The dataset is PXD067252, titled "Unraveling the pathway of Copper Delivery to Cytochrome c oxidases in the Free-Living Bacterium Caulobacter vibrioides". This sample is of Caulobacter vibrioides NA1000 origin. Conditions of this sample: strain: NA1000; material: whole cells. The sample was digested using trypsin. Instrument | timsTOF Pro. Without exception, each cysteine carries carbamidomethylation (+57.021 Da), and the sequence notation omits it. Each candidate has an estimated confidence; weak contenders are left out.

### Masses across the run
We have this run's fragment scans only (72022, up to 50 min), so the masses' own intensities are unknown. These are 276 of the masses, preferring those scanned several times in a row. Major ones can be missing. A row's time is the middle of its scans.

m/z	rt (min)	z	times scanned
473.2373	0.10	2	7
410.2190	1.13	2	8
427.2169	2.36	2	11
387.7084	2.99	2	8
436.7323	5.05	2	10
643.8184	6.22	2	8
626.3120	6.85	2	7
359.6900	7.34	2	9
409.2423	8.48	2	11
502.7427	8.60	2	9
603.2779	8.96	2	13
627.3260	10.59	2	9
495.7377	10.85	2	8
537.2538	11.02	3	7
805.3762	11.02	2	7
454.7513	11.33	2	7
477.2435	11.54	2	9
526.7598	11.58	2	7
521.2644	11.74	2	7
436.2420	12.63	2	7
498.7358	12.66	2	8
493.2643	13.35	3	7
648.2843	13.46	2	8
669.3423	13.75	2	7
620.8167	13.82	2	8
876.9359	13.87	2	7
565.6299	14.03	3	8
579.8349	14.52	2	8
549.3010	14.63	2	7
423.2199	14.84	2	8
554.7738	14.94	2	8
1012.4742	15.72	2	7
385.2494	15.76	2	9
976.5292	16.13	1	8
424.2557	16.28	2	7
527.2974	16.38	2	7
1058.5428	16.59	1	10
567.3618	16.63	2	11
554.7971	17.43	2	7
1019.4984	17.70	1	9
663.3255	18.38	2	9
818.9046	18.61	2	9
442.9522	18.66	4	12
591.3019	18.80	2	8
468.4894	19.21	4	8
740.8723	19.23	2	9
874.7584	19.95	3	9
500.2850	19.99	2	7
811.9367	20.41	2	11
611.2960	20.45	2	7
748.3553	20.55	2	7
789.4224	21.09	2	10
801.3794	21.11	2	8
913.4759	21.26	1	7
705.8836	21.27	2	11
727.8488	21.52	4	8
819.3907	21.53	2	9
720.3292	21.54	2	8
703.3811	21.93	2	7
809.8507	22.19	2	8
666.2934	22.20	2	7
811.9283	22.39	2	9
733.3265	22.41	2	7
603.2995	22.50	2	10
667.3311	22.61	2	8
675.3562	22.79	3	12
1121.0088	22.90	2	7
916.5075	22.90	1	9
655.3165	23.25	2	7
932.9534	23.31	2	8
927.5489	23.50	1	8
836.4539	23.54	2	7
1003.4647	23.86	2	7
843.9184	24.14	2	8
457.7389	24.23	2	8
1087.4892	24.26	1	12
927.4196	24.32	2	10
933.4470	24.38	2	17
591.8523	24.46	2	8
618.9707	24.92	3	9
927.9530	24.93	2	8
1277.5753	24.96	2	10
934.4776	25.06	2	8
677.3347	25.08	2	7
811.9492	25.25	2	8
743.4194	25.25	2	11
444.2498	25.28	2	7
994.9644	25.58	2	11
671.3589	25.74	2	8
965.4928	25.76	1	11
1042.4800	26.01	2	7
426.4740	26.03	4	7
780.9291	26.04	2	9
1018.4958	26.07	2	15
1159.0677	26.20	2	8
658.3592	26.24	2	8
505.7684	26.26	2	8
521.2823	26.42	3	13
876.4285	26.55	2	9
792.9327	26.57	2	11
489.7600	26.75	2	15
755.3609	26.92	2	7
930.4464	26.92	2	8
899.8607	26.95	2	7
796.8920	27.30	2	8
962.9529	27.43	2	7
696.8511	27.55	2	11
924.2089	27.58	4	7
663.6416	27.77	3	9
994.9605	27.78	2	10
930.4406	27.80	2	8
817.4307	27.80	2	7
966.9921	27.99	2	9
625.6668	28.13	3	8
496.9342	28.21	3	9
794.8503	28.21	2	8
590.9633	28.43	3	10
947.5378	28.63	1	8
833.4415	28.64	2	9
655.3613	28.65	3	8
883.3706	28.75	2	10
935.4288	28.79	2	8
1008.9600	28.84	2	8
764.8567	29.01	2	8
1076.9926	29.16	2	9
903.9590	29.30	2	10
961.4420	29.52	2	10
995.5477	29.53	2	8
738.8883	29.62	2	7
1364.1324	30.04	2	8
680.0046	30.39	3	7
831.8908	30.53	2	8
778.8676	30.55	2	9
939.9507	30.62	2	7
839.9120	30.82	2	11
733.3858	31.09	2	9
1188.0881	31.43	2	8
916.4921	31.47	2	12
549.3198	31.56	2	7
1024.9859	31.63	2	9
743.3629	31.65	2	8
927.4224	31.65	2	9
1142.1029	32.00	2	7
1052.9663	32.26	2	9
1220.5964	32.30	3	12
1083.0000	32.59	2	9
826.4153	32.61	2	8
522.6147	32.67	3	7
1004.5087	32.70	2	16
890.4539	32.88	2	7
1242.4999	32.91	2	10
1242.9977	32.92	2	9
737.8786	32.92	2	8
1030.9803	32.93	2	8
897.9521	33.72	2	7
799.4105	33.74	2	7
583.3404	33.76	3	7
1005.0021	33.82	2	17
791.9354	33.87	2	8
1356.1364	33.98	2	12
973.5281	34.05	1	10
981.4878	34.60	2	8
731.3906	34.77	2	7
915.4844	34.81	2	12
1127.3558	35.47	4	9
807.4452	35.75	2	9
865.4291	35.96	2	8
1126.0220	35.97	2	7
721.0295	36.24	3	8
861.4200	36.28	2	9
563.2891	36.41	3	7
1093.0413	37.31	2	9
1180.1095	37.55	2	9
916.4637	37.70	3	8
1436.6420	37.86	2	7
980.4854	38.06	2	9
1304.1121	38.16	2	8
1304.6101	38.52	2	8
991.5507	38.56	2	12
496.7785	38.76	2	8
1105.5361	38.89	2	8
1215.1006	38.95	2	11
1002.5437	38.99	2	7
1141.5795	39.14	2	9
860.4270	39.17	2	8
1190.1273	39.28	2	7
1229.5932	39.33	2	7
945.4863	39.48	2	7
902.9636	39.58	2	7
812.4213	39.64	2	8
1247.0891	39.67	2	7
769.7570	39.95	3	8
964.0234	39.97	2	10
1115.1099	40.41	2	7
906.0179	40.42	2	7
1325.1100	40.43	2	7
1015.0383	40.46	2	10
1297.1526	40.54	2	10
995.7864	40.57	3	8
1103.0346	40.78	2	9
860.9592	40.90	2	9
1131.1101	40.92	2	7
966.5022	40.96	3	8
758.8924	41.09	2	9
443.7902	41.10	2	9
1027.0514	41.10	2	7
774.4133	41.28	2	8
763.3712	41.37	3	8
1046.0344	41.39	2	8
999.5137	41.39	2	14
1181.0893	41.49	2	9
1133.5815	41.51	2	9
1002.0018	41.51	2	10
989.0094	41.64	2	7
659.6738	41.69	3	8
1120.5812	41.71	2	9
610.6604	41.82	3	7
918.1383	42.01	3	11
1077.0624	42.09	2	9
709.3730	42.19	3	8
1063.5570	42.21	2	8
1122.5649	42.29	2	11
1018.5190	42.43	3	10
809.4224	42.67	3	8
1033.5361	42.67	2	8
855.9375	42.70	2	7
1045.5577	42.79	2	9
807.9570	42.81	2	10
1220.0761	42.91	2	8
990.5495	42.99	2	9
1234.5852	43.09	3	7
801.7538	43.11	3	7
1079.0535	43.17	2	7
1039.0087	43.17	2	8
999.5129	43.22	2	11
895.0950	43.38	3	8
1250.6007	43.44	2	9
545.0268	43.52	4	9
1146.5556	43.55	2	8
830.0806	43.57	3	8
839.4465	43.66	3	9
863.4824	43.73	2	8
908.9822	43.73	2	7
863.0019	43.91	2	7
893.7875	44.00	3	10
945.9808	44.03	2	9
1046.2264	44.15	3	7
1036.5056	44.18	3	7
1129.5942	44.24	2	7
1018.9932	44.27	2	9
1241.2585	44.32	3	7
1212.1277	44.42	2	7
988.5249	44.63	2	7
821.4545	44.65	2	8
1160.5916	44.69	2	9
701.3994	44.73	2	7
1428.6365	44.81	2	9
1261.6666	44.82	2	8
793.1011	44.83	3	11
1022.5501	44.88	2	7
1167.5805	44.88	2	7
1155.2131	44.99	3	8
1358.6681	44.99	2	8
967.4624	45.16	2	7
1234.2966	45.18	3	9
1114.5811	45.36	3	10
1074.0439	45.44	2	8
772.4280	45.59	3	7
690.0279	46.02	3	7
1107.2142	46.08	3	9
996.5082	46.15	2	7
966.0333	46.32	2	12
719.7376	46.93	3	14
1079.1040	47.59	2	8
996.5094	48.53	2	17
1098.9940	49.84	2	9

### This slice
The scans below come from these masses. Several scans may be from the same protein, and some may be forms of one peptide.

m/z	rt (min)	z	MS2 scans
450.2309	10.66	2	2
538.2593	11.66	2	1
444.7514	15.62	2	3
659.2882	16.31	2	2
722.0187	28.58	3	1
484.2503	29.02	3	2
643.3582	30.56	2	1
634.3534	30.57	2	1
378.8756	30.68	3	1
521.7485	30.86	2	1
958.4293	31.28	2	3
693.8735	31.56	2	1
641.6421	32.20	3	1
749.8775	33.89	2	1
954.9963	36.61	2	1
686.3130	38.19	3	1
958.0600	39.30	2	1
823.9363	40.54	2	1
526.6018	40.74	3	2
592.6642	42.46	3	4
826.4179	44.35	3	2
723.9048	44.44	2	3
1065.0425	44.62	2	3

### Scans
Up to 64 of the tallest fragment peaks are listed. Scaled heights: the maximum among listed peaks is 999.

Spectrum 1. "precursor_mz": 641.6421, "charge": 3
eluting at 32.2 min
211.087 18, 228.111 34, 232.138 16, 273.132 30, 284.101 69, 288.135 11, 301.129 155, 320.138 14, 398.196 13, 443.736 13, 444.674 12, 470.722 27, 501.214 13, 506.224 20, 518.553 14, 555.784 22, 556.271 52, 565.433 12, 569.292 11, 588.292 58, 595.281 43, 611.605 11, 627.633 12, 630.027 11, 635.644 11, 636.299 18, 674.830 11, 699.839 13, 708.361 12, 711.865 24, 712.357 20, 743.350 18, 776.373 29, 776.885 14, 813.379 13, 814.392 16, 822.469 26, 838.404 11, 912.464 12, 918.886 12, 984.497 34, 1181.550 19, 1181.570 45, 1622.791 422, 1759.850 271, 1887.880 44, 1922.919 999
Possible peptides:
1. YHAEARPDAVAFSFEGR (secure, 99%)
Protein: 3-methylmercaptopropionyl-CoA ligase (CCNA_01017, A0A0H3C6Y6)
Fragment ions:
232.138  y2
273.132  a2
301.129  b2
398.196  y7-H2O++
470.722  b8++
501.214  b4
595.281  y5
635.644  p-H2O+++
699.839  b13-NH3++
711.865  y13++
776.373  y14++
813.379  y7
912.464  y8
1181.570  b11
1622.791  y15
1759.850  y16
1922.919  p

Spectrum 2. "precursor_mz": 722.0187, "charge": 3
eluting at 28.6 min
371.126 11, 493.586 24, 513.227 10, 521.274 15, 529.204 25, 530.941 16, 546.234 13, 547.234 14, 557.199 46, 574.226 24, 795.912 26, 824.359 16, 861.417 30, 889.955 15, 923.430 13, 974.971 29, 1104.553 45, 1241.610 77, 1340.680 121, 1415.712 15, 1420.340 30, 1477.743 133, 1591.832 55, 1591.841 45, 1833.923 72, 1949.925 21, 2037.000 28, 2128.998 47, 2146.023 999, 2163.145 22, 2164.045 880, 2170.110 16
Possible peptides:
1. QSDGWIHVHSRPNEGAAFR (secure, 99%)
Protein: histidine kinase (cckA, A0A0H3C8Q4)
Fragment ions:
371.126  b4-NH3
521.274  y5
557.199  b5-NH3
574.226  b5
795.912  y14++
824.359  b7
861.417  y8
923.430  b8
974.971  y17++
1104.553  y10
1241.610  y11
1340.680  y12
1477.743  y13
1833.923  y16
2164.045  p

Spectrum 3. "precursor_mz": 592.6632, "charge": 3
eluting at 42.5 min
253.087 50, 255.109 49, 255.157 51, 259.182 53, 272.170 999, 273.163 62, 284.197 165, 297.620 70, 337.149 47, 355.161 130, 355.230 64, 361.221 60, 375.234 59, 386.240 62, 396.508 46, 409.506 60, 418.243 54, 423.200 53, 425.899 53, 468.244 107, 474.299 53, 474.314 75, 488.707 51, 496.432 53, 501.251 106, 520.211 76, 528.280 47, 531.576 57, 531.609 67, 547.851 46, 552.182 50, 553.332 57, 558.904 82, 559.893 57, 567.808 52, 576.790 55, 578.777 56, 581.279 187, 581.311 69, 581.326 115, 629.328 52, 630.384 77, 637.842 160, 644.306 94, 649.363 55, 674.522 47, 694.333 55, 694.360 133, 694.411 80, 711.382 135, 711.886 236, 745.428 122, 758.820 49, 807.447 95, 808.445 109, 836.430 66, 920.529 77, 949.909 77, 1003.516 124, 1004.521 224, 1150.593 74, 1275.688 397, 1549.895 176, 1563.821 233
Possible peptides:
1. VLAAFPAADLIIHGDPR (secure, 99%)
Protein: Cation efflux family transporter (CCNA_03756, A0A0H3CFU7)
Fragment ions:
272.170  y2
284.197  b3
355.161  int(PAAD)
355.230  b4
423.200  int(IHGD)
468.244  int(PAADL)
581.279  y5
581.326  int(PAADLI)
629.328  y12-NH3++
637.842  y12++
694.360  y6
711.382  y13++
807.447  y7
920.529  y8
1563.821  y15

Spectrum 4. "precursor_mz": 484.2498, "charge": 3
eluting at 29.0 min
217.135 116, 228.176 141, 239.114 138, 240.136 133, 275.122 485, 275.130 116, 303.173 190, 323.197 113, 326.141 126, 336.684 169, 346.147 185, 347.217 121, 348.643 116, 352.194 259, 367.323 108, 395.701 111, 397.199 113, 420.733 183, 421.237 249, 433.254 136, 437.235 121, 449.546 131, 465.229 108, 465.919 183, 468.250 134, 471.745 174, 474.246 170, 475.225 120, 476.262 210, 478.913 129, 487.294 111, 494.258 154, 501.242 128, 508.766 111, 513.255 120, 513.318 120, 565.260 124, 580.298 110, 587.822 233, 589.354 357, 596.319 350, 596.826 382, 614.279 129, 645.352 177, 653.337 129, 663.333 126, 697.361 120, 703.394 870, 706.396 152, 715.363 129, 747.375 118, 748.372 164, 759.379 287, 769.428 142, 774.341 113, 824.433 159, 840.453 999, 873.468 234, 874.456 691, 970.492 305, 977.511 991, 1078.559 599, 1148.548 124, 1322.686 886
Possible peptides:
1. GAMLTHHNLLGMR (secure, 99%)
Protein: 3-methylmercaptopropionyl-CoA ligase (CCNA_01017, A0A0H3C6Y6)
Fragment ions:
239.114  int(TH)
346.147  y3-NH3
352.194  y6++
420.733  y7++
474.246  b5
476.262  y4
587.822  y10-NH3++
589.354  y5
596.319  y10++
596.826  y10++ M+1
653.337  y11-NH3++
697.361  y12++
703.394  y6
840.453  y7
977.511  y8
1078.559  y9
1322.686  y11

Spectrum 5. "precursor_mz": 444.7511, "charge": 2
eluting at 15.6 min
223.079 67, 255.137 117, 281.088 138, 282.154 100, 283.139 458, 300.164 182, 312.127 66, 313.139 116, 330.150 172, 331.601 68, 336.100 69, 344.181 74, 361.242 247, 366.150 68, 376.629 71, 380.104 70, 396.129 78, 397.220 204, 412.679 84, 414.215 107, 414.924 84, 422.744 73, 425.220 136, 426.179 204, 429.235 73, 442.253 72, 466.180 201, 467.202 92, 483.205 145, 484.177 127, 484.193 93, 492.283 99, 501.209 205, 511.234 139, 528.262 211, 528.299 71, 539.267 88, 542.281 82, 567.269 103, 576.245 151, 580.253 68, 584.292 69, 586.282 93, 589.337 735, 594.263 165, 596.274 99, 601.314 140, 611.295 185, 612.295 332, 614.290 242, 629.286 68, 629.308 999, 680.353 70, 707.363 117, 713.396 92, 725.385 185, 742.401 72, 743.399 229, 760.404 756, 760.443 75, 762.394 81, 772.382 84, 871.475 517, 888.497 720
Possible peptides:
1. KGNPMTIK (secure, 99%)
Protein: Glutathione peroxidase (CCNA_02273, A0A0H3CBN3)
Fragment ions:
282.154  b3-H2O
283.139  b3-NH3
300.164  b3
330.150  int(PMT)
361.242  y3
397.220  b4
492.283  y4
511.234  b5-NH3
528.262  b5
589.337  y5
601.314  a6
611.295  b6-H2O
629.308  b6
742.401  b7
760.404  y7
888.497  p

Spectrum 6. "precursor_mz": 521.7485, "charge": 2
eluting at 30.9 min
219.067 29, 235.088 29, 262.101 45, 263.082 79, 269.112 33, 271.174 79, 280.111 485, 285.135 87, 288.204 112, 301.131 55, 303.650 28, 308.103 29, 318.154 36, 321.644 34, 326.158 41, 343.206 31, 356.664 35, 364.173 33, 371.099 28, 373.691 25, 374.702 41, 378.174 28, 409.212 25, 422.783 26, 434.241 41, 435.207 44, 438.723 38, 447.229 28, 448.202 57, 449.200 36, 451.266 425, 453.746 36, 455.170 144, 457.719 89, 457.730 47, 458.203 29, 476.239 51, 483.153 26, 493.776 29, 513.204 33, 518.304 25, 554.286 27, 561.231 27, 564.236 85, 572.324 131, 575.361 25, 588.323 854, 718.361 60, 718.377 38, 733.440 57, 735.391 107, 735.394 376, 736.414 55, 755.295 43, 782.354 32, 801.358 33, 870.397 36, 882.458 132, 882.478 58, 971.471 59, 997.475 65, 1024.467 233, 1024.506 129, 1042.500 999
Possible peptides:
1. CFFHYIR (secure, 99%)
Protein: ATP-dependent protease subunit (CCNA_01522, A0A0H3C7K1)
Fragment ions:
271.174  y2-NH3
280.111  a2
285.135  int(FH)
288.204  y2
308.103  b2
434.241  y3-NH3
451.266  y3
455.170  b3
588.323  y4
718.361  y5-NH3
735.394  y5
755.295  b5
882.458  y6

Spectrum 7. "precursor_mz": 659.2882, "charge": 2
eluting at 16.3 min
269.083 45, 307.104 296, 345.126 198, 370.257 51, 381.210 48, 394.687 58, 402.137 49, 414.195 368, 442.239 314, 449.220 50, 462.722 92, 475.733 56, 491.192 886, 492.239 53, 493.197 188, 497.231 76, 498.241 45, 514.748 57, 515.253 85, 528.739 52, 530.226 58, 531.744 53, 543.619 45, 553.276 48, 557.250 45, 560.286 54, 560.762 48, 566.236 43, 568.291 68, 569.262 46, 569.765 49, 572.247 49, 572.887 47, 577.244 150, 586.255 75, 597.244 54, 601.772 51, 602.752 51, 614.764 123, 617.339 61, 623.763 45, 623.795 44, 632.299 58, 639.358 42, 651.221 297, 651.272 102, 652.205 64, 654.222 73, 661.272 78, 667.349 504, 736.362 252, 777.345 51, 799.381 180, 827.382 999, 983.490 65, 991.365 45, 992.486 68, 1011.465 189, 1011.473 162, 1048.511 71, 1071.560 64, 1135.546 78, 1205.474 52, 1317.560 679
Possible peptides:
1. IGRDPQCPSCGA (secure, 99%)
Protein: Molybdopterin-synthase adenylyltransferase (moeB, A0A0H3CDC0)
Fragment ions:
307.104  y3
345.126  int(CPS)
414.195  b7++
442.239  b4
462.722  b8++
491.192  y5
497.231  b9-H2O++
577.244  b10-H2O++
586.255  b10++
602.752  y11++
614.764  b11++
639.358  a6
651.221  y6
667.349  b6
827.382  b7
991.365  y9
1011.465  b9
1317.560  p

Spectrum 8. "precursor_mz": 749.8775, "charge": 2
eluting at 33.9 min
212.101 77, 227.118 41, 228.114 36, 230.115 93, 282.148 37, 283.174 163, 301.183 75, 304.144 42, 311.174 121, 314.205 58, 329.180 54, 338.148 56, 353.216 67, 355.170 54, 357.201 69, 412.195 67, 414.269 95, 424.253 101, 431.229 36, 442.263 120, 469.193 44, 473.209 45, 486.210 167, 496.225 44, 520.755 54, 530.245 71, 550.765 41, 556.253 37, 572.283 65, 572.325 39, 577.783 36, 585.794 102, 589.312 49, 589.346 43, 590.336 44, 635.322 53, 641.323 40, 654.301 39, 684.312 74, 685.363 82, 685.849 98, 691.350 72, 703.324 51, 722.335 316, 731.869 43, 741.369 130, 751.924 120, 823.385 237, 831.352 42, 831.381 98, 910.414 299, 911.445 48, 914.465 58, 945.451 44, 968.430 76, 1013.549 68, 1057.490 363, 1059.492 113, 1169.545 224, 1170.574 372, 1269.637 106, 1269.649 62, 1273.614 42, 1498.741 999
Possible peptides:
1. GATVLFSTHVMQHA (secure, 99%)
Protein: ABC transporter ATP-binding protein (CCNA_03408, A0A0H3CC83)
Fragment ions:
212.101  b3-H2O
227.118  y2
230.115  b3
311.174  b4-H2O
314.205  int(TVL)
329.180  b4
338.148  y3-NH3
355.170  y3
412.195  y7++
414.269  a5
424.253  b5-H2O
442.263  b5
469.193  y4-NH3
473.209  int(FSTH)
486.210  y4
585.794  y10++
589.346  b6
635.322  y11++
685.849  y12++
722.335  y6
741.369  p-NH3++
823.385  y7
910.414  y8
914.465  b9
1013.549  b10
1057.490  y9
1170.574  y10
1269.637  y11
1498.741  p

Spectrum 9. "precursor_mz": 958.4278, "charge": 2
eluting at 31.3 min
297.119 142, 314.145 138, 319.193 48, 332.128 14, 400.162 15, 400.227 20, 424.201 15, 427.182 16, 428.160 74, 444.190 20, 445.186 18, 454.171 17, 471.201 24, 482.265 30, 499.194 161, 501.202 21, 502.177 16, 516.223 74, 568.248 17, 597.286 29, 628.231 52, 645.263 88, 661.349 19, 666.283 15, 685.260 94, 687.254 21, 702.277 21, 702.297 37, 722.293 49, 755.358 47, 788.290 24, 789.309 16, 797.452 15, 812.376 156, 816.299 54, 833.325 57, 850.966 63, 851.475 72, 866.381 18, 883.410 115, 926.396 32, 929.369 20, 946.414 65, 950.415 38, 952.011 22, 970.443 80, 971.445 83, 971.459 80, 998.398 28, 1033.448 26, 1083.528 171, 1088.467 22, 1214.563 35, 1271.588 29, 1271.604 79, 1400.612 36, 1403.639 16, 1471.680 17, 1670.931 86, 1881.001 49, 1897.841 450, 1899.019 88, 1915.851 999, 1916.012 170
Possible peptides:
1. QGQMAEGMLSAGGTDYTAK (secure, 99%)
Protein: histidine kinase (cckA, A0A0H3C8Q4)
Fragment ions:
297.119  b3-NH3
314.145  b3
319.193  y3
332.128  int(MAE)
427.182  b4-H2O
428.160  b4-NH3
445.186  b4
482.265  y4
499.194  b5-NH3
516.223  b5
597.286  y5
628.231  b6-NH3
645.263  b6
685.260  b7-NH3
702.297  b7
755.358  y7
812.376  y8
816.299  b8-NH3
833.325  b8
866.381  y9-NH3
883.410  y9
929.369  b9-NH3
946.414  b9
970.443  y10
971.445  y10 M+1
1033.448  b10
1083.528  y11
1214.563  y12
1271.588  y13
1400.612  y14
1471.680  y15
1915.851  p

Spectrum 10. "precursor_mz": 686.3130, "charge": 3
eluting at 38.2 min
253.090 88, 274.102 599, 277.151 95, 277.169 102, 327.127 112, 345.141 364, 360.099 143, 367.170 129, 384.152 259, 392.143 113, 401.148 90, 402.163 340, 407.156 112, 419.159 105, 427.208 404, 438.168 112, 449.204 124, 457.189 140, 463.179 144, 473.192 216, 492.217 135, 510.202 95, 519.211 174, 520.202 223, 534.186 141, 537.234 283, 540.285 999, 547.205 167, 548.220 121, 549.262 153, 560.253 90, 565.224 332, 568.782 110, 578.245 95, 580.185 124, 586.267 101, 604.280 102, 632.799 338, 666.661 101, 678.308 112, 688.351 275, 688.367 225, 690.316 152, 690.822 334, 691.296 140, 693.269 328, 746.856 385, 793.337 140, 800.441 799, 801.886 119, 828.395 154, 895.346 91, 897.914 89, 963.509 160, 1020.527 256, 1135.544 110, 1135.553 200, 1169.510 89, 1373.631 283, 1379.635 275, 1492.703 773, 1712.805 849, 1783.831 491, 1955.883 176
Possible peptides:
1. TGDAGYLDEDGYLFIHDR (secure, 99%)
Protein: 3-methylmercaptopropionyl-CoA ligase (CCNA_01017, A0A0H3C6Y6)
Fragment ions:
274.102  b3
327.127  b4-H2O
345.141  b4
384.152  b5-H2O
402.163  b5
407.156  int(DAGY)
427.208  y3
449.204  int(GYLD)
473.192  int(LDED)
537.234  a6
540.285  y4
547.205  b6-H2O
565.224  b6
632.799  y10++
678.308  b7
690.316  y11++
746.856  y12++
793.337  b8
800.441  y6
828.395  y13++
963.509  y7
1020.527  y8
1135.553  y9
1379.635  y11
1492.703  y12
1712.805  y14
1783.831  y15
1955.883  y17

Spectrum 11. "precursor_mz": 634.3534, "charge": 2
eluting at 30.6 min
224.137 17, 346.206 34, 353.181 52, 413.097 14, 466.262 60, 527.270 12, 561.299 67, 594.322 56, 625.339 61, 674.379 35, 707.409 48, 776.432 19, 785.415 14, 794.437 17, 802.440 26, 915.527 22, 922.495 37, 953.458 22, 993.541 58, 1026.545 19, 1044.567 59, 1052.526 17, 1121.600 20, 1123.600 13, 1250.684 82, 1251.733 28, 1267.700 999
Possible peptides:
1. QIE(-18.01)LQLSQAQK (uncertain, 40%)
Protein: histidine kinase (cckA, A0A0H3C8Q4), if the peptide is right
Fragment ions:
224.137  b2-H2O
346.206  y3
353.181  b3
466.262  b4
561.299  y5
594.322  b5
625.339  p-H2O++
674.379  y6
707.409  b6
776.432  b7-H2O
785.415  y7-NH3
794.437  b7
802.440  y7
915.527  y8
922.495  b8
993.541  b9
1026.545  y9
1121.600  b10
1267.700  p

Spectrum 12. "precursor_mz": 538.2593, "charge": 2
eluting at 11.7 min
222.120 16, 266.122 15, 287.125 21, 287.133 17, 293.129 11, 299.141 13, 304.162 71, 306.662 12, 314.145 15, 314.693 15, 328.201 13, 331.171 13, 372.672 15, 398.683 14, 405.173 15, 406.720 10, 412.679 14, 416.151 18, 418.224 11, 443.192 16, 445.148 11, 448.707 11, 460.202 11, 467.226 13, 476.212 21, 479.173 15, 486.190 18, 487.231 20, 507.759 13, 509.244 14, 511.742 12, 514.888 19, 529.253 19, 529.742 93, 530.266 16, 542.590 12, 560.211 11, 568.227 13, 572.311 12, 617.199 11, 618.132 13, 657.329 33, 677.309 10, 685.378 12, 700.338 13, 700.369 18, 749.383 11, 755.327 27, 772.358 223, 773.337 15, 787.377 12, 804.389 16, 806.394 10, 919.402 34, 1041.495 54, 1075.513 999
Possible peptides:
1. RDSQLGDER (secure, 99%)
Protein: ATP-dependent protease subunit (CCNA_01522, A0A0H3C7K1)
Fragment ions:
287.133  y2-NH3
304.162  y2
331.171  a3
460.202  y8++
476.212  y4
487.231  b4
529.253  p-H2O++
529.742  p-NH3++
657.329  b6
700.338  y6-NH3
755.327  b7-NH3
772.358  b7
804.389  y7
919.402  y8
1075.513  p

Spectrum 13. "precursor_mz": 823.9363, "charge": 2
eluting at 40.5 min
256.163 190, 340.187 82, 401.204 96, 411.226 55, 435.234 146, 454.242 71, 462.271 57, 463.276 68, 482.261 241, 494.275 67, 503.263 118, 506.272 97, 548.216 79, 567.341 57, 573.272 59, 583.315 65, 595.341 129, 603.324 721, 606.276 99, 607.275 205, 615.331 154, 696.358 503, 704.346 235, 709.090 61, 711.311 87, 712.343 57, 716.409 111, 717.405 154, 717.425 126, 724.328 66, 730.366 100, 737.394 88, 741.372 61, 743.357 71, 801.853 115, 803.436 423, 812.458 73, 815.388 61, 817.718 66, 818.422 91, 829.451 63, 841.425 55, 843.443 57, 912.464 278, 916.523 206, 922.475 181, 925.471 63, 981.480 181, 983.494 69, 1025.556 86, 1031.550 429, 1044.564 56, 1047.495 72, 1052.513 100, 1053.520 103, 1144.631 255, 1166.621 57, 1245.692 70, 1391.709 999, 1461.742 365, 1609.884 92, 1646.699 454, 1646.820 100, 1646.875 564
Possible peptides:
1. LASETLDLSLPAPYR as its M+1 isotope (probable, 90%)
Protein: Phenylalanine--tRNA ligase alpha subunit (pheS, B8H307)
Fragment ions:
401.204  b4
435.234  y3
506.272  y4
603.324  y5
615.331  b6
712.343  b7-H2O
716.409  y6
730.366  b7
803.436  y7
843.443  b8
912.464  b9-H2O
916.523  y8
1025.556  b10-H2O
1031.550  y9
1144.631  y10
1245.692  y11
1461.742  y13

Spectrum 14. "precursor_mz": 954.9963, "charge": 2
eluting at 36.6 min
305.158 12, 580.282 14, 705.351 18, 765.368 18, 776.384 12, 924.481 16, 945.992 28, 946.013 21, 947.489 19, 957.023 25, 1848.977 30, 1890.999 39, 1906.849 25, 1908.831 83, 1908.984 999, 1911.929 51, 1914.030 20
Possible peptides:
1. HTNQVANALLAAGLSTGDR (outside chance, 30%)
2. HTNQVANALIAAGLSTGDR (outside chance, 30%)
Mass alone cannot separate the I and L versions.
Protein: 3-methylmercaptopropionyl-CoA ligase (CCNA_01017, A0A0H3C6Y6), if the peptide is right
Fragment ions (first sequence):
580.282  b5
705.351  y7
765.368  b7
776.384  y8
945.992  p-H2O++
1908.984  p

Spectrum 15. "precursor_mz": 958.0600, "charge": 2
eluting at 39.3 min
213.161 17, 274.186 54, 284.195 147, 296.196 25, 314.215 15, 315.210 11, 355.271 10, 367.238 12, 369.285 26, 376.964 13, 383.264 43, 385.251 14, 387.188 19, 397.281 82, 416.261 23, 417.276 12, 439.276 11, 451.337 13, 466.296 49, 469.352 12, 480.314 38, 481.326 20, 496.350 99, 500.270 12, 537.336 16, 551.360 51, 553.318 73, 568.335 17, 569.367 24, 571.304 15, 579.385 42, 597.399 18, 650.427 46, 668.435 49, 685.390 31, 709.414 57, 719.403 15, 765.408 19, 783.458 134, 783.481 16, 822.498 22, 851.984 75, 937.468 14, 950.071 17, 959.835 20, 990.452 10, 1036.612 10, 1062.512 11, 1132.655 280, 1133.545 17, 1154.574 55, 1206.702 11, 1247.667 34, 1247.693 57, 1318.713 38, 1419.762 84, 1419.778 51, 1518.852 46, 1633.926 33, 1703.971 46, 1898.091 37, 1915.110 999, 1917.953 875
Possible peptides:
1. IVALVTADPNVLGVHQLR (secure, 99%)
Protein: Cation efflux family transporter (CCNA_03756, A0A0H3CFU7)
Fragment ions:
213.161  b2
284.195  b3
369.285  a4
383.264  int(VALV)
387.188  int(VTAD)
397.281  b4
416.261  y3
496.350  b5
553.318  y4
579.385  b6-H2O
597.399  b6
650.427  b7-H2O
668.435  b7
709.414  y6
783.458  b8
822.498  y7
851.984  y16++
1132.655  y10
1206.702  b12
1247.693  y11
1318.713  y12
1419.778  y13
1518.852  y14
1915.110  p

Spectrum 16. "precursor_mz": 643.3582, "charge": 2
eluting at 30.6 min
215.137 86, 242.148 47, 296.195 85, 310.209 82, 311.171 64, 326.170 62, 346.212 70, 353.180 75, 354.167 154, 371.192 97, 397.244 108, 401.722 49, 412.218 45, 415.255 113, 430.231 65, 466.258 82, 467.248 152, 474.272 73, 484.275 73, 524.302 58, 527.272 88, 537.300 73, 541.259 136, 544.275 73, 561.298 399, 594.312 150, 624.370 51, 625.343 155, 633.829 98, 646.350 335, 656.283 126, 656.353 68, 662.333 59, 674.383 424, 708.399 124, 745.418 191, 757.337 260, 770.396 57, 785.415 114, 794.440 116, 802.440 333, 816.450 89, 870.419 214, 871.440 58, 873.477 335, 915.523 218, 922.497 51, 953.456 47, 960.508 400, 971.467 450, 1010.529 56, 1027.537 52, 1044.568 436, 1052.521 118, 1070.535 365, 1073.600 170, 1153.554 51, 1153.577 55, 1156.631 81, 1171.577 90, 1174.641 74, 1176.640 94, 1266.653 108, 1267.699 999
Possible peptides:
1. QIELQLSQAQK (secure, 99%)
Protein: histidine kinase (cckA, A0A0H3C8Q4)
Fragment ions:
242.148  b2
346.212  y3
353.180  b3-H2O
354.167  b3-NH3
371.192  b3
401.722  y7++
466.258  b4-H2O
467.248  b4-NH3
474.272  y4
484.275  b4
544.275  y5-NH3
561.298  y5
674.383  y6
708.399  b6-NH3
785.415  y7-NH3
794.440  b7-H2O
802.440  y7
915.523  y8
922.497  b8-H2O
1027.537  y9-NH3
1044.568  y9

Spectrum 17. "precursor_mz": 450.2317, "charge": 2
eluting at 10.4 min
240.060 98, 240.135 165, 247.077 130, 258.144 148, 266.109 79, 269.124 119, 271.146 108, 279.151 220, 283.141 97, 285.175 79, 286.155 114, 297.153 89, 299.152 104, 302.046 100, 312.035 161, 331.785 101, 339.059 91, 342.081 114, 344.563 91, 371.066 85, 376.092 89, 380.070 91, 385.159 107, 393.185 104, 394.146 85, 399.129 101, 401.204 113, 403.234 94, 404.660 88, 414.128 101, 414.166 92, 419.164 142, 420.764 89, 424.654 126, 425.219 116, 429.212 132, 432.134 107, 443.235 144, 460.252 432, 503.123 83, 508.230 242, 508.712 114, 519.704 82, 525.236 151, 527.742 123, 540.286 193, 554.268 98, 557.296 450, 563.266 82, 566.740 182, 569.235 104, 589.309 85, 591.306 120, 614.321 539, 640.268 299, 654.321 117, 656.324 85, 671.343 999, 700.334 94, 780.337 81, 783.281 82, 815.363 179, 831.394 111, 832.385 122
Possible peptides:
1. EVGGPGQQK (secure, 99%)
Protein: Molybdopterin-synthase adenylyltransferase (moeB, A0A0H3CDC0)
Fragment ions:
258.144  a3
269.124  int(GGPG)
279.151  y5++
299.152  y6-NH3++
403.234  y3
460.252  y4
540.286  y5-NH3
557.296  y5
614.321  y6
654.321  y7-NH3
671.343  y7

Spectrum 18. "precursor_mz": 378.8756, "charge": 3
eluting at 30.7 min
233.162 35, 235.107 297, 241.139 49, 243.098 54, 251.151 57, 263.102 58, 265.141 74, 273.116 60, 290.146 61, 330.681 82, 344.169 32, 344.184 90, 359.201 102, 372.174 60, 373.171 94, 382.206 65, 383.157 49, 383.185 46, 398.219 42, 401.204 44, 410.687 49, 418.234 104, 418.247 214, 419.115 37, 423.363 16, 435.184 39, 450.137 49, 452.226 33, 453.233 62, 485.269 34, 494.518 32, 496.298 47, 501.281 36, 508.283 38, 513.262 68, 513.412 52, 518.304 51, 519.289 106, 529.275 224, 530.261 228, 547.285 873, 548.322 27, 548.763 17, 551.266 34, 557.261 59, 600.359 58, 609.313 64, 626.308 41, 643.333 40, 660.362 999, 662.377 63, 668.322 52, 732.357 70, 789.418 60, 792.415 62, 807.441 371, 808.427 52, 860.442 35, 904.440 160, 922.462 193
Possible peptides:
1. VLDFIEKDR (secure, 99%)
Protein: 3-methylmercaptopropionyl-CoA ligase (CCNA_01017, A0A0H3C6Y6)
Fragment ions:
235.107  int(DF-CO)
263.102  int(DF)
265.141  y4-H2O++
273.116  y2-NH3
290.146  y2
330.681  y5++
373.171  int(EKD)
418.247  y3
529.275  y4-H2O
530.261  y4-NH3
547.285  y4
643.333  y5-NH3
660.362  y5
789.418  y6-H2O
807.441  y6
904.440  y7-H2O
922.462  y7

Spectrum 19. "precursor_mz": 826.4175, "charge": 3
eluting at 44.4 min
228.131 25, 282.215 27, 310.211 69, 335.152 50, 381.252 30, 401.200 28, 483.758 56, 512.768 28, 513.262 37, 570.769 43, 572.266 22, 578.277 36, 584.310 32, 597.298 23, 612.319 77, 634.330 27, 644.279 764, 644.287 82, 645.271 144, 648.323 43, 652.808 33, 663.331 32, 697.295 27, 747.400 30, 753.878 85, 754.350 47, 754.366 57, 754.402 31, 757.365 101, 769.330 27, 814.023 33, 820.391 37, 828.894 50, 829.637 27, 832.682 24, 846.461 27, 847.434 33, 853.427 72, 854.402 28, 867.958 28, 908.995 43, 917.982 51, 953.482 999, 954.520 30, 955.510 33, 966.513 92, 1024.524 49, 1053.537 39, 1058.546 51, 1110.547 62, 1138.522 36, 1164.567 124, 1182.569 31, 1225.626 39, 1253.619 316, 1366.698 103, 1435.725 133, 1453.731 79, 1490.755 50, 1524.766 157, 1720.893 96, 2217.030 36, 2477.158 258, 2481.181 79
Possible peptides:
1. DRYVGYVLSEALSAPVLPPDCR (secure, 99%)
Protein: NlpC/P60 family protein (CCNA_03031, A0A0H3CC60)
Fragment ions:
310.211  int(PVL)
335.152  y2
381.252  int(APVL)
401.200  int(LSEA)
483.758  b8++
512.768  y9++
644.279  y5
753.878  b14-H2O++
754.350  b6
754.366  b14-NH3++
757.365  y6
853.427  b7
953.482  y8
966.513  b8
1024.524  y9
1053.537  b9
1164.567  b10-H2O
1182.569  b10
1225.626  a11
1253.619  b11
1366.698  b12
1435.725  b13-H2O
1453.731  b13
1524.766  b14
1720.893  b16

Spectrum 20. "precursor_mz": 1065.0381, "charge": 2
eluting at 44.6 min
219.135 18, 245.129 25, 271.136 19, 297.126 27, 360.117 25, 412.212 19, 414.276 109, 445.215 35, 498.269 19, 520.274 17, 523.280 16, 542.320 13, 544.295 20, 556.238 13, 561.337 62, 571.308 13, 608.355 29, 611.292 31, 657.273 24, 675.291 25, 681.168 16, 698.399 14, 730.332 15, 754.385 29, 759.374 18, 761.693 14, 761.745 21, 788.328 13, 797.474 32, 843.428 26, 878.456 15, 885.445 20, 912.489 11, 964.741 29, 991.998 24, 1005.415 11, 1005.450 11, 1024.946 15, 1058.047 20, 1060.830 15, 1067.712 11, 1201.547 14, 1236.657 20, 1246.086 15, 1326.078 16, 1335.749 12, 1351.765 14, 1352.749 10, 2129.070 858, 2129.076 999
Possible peptides:
1. FPEAETMQAIVDVHFPGIK (probable, 90%)
Protein: ATP-dependent protease subunit (CCNA_01522, A0A0H3C7K1)
Fragment ions:
245.129  b2
414.276  y4
445.215  b4
556.238  b5-H2O
561.337  y5
675.291  b6
698.399  y6
788.328  b7-H2O
797.474  y7
878.456  y16++
912.489  y8
991.998  b18++
1005.450  b9
2129.076  p

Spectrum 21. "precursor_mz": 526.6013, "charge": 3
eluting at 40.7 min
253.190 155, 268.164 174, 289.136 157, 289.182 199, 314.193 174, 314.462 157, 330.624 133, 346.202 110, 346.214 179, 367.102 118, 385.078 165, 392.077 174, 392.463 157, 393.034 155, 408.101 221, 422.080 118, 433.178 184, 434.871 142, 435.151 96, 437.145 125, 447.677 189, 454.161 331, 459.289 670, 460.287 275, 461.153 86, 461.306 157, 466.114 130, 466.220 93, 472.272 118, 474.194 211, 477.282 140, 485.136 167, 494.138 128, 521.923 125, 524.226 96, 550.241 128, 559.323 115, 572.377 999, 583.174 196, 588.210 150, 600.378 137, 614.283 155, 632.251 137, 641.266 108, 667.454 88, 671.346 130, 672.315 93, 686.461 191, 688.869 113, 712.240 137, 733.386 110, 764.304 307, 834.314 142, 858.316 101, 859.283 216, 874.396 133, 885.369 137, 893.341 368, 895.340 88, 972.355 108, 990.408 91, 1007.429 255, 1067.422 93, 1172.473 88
Possible peptides:
1. NSDHYFELLLGAAK (secure, 99%)
Protein: 3-methylmercaptopropionyl-CoA ligase (CCNA_01017, A0A0H3C6Y6)
Fragment ions:
289.182  y3
346.214  y4
437.145  b4-NH3
454.161  b4
459.289  y5
572.377  y6
672.315  b12-NH3++
688.869  y12++
764.304  b6
893.341  b7

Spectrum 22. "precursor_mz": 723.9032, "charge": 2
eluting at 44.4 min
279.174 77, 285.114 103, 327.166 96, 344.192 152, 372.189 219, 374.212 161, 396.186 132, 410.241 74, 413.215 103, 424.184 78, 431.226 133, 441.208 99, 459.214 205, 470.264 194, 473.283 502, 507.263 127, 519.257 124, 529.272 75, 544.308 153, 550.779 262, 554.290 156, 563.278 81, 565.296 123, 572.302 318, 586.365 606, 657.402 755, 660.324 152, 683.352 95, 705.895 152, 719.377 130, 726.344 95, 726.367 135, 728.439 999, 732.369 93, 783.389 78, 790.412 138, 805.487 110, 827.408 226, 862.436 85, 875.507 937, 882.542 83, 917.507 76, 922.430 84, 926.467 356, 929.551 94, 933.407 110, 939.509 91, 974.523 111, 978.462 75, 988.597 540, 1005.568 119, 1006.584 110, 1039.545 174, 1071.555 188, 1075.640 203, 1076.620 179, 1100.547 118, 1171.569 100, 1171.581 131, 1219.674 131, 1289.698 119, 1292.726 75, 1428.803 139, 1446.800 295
Possible peptides:
1. GVAGSSLFAALVQAR (secure, 99%)
Protein: histidine kinase (cckA, A0A0H3C8Q4)
Fragment ions:
344.192  a5
372.189  b5
374.212  y3
431.226  a6
441.208  b6-H2O
459.214  b6
473.283  y4
544.308  a7
554.290  b7-H2O
572.302  b7
586.365  y5
657.402  y6
719.377  b8
728.439  y7
790.412  b9
875.507  y8
974.523  b11
988.597  y9
1075.640  y10
1219.674  y12
1446.800  p

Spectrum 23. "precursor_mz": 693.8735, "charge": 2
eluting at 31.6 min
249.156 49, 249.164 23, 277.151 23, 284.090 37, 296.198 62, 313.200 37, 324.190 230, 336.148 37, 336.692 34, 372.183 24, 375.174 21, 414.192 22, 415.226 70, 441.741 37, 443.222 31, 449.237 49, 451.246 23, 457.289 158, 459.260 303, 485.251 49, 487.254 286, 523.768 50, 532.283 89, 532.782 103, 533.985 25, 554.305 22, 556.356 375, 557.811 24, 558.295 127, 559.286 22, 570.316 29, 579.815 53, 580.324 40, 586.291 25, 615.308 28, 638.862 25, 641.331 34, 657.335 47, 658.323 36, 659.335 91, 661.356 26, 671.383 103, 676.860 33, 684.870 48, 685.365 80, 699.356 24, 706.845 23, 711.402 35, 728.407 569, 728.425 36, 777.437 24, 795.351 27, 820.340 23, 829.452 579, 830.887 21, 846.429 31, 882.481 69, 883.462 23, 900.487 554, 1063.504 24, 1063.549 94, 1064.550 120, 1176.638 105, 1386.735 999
Possible peptides:
1. (-17.03)-QVLYATGDVGRPK (secure, 99%)
Protein: Molybdopterin-synthase adenylyltransferase (moeB, A0A0H3CDC0)
Fragment ions:
296.198  a3
313.200  int(VGR)
324.190  b3
415.226  y8++
441.741  y9-H2O++
449.237  int(LYAT)
457.289  y4
459.260  a4
487.254  b4
523.768  y10-NH3++
532.283  y10++
532.782  y10++ M+1
556.356  y5
558.295  b5
579.815  y11-H2O++
641.331  b6-H2O
659.335  b6
671.383  y6
684.870  p-H2O++
685.365  p-NH3++
728.407  y7
829.452  y8
882.481  y9-H2O
883.462  y9-NH3
900.487  y9
1063.549  y10
1064.550  y10 M+1
1176.638  y11
1386.735  p

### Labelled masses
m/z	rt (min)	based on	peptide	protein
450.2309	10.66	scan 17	EVGGPGQQK	moeB
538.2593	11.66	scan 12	RDSQLGDER	ATP-dependent protease subunit (A0A0H3C7K1)
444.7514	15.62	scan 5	KGNPMTIK	Glutathione peroxidase (A0A0H3CBN3)
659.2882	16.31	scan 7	IGRDPQCPSCGA	moeB
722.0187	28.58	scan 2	QSDGWIHVHSRPNEGAAFR	cckA
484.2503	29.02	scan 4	GAMLTHHNLLGMR	3-methylmercaptopropionyl-CoA ligase (A0A0H3C6Y6)
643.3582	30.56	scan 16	QIELQLSQAQK	cckA
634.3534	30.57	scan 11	QIE(-18.01)LQLSQAQK (only a guess)	cckA, if the peptide is right
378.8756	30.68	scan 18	VLDFIEKDR	3-methylmercaptopropionyl-CoA ligase (A0A0H3C6Y6)
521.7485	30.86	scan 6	CFFHYIR	ATP-dependent protease subunit (A0A0H3C7K1)
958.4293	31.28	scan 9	QGQMAEGMLSAGGTDYTAK	cckA
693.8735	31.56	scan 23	(-17.03)-QVLYATGDVGRPK	moeB
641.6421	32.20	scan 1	YHAEARPDAVAFSFEGR	3-methylmercaptopropionyl-CoA ligase (A0A0H3C6Y6)
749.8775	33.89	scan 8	GATVLFSTHVMQHA	ABC transporter ATP-binding protein (A0A0H3CC83)
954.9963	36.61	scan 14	HTNQVANALLAAGLSTGDR (only a guess)	3-methylmercaptopropionyl-CoA ligase (A0A0H3C6Y6), if the peptide is right
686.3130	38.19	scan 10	TGDAGYLDEDGYLFIHDR	3-methylmercaptopropionyl-CoA ligase (A0A0H3C6Y6)
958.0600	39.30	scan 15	IVALVTADPNVLGVHQLR	Cation efflux family transporter (A0A0H3CFU7)
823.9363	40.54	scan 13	LASETLDLSLPAPYR as its M+1 isotope	pheS
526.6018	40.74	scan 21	NSDHYFELLLGAAK	3-methylmercaptopropionyl-CoA ligase (A0A0H3C6Y6)
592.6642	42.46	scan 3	VLAAFPAADLIIHGDPR	Cation efflux family transporter (A0A0H3CFU7)
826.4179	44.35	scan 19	DRYVGYVLSEALSAPVLPPDCR	NlpC/P60 family protein (A0A0H3CC60)
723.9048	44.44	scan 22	GVAGSSLFAALVQAR	cckA
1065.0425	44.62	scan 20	FPEAETMQAIVDVHFPGIK	ATP-dependent protease subunit (A0A0H3C7K1)

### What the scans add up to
- Scans 1, 4, 10, 18 and 21: 5 peptides of 3-methylmercaptopropionyl-CoA ligase (CCNA_01017, A0A0H3C6Y6). These scans cover residues 19-35, 70-83, 185-197, 252-260 and 403-420 of its 530 residues. Scan 14 may belong here too.
- Scans 2, 9, 16 and 22: 4 peptides of histidine kinase (cckA, A0A0H3C8Q4). These scans cover residues 122-155, 299-309 and 519-537 of its 691 residues. Scan 11 may belong here too.
- Scans 3 and 15: 2 peptides of Cation efflux family transporter (CCNA_03756, A0A0H3CFU7). These scans cover residues 224-241 and 277-293 of its 309 residues.
- Scans 6, 12 and 20: 3 peptides of ATP-dependent protease subunit (CCNA_01522, A0A0H3C7K1). These scans cover residues 81-89 and 174-199 of its 289 residues.
- Scans 7, 17 and 23: 3 peptides of Molybdopterin-synthase adenylyltransferase (moeB, A0A0H3CDC0). These scans cover residues 19-27, 73-85 and 234-245 of its 245 residues.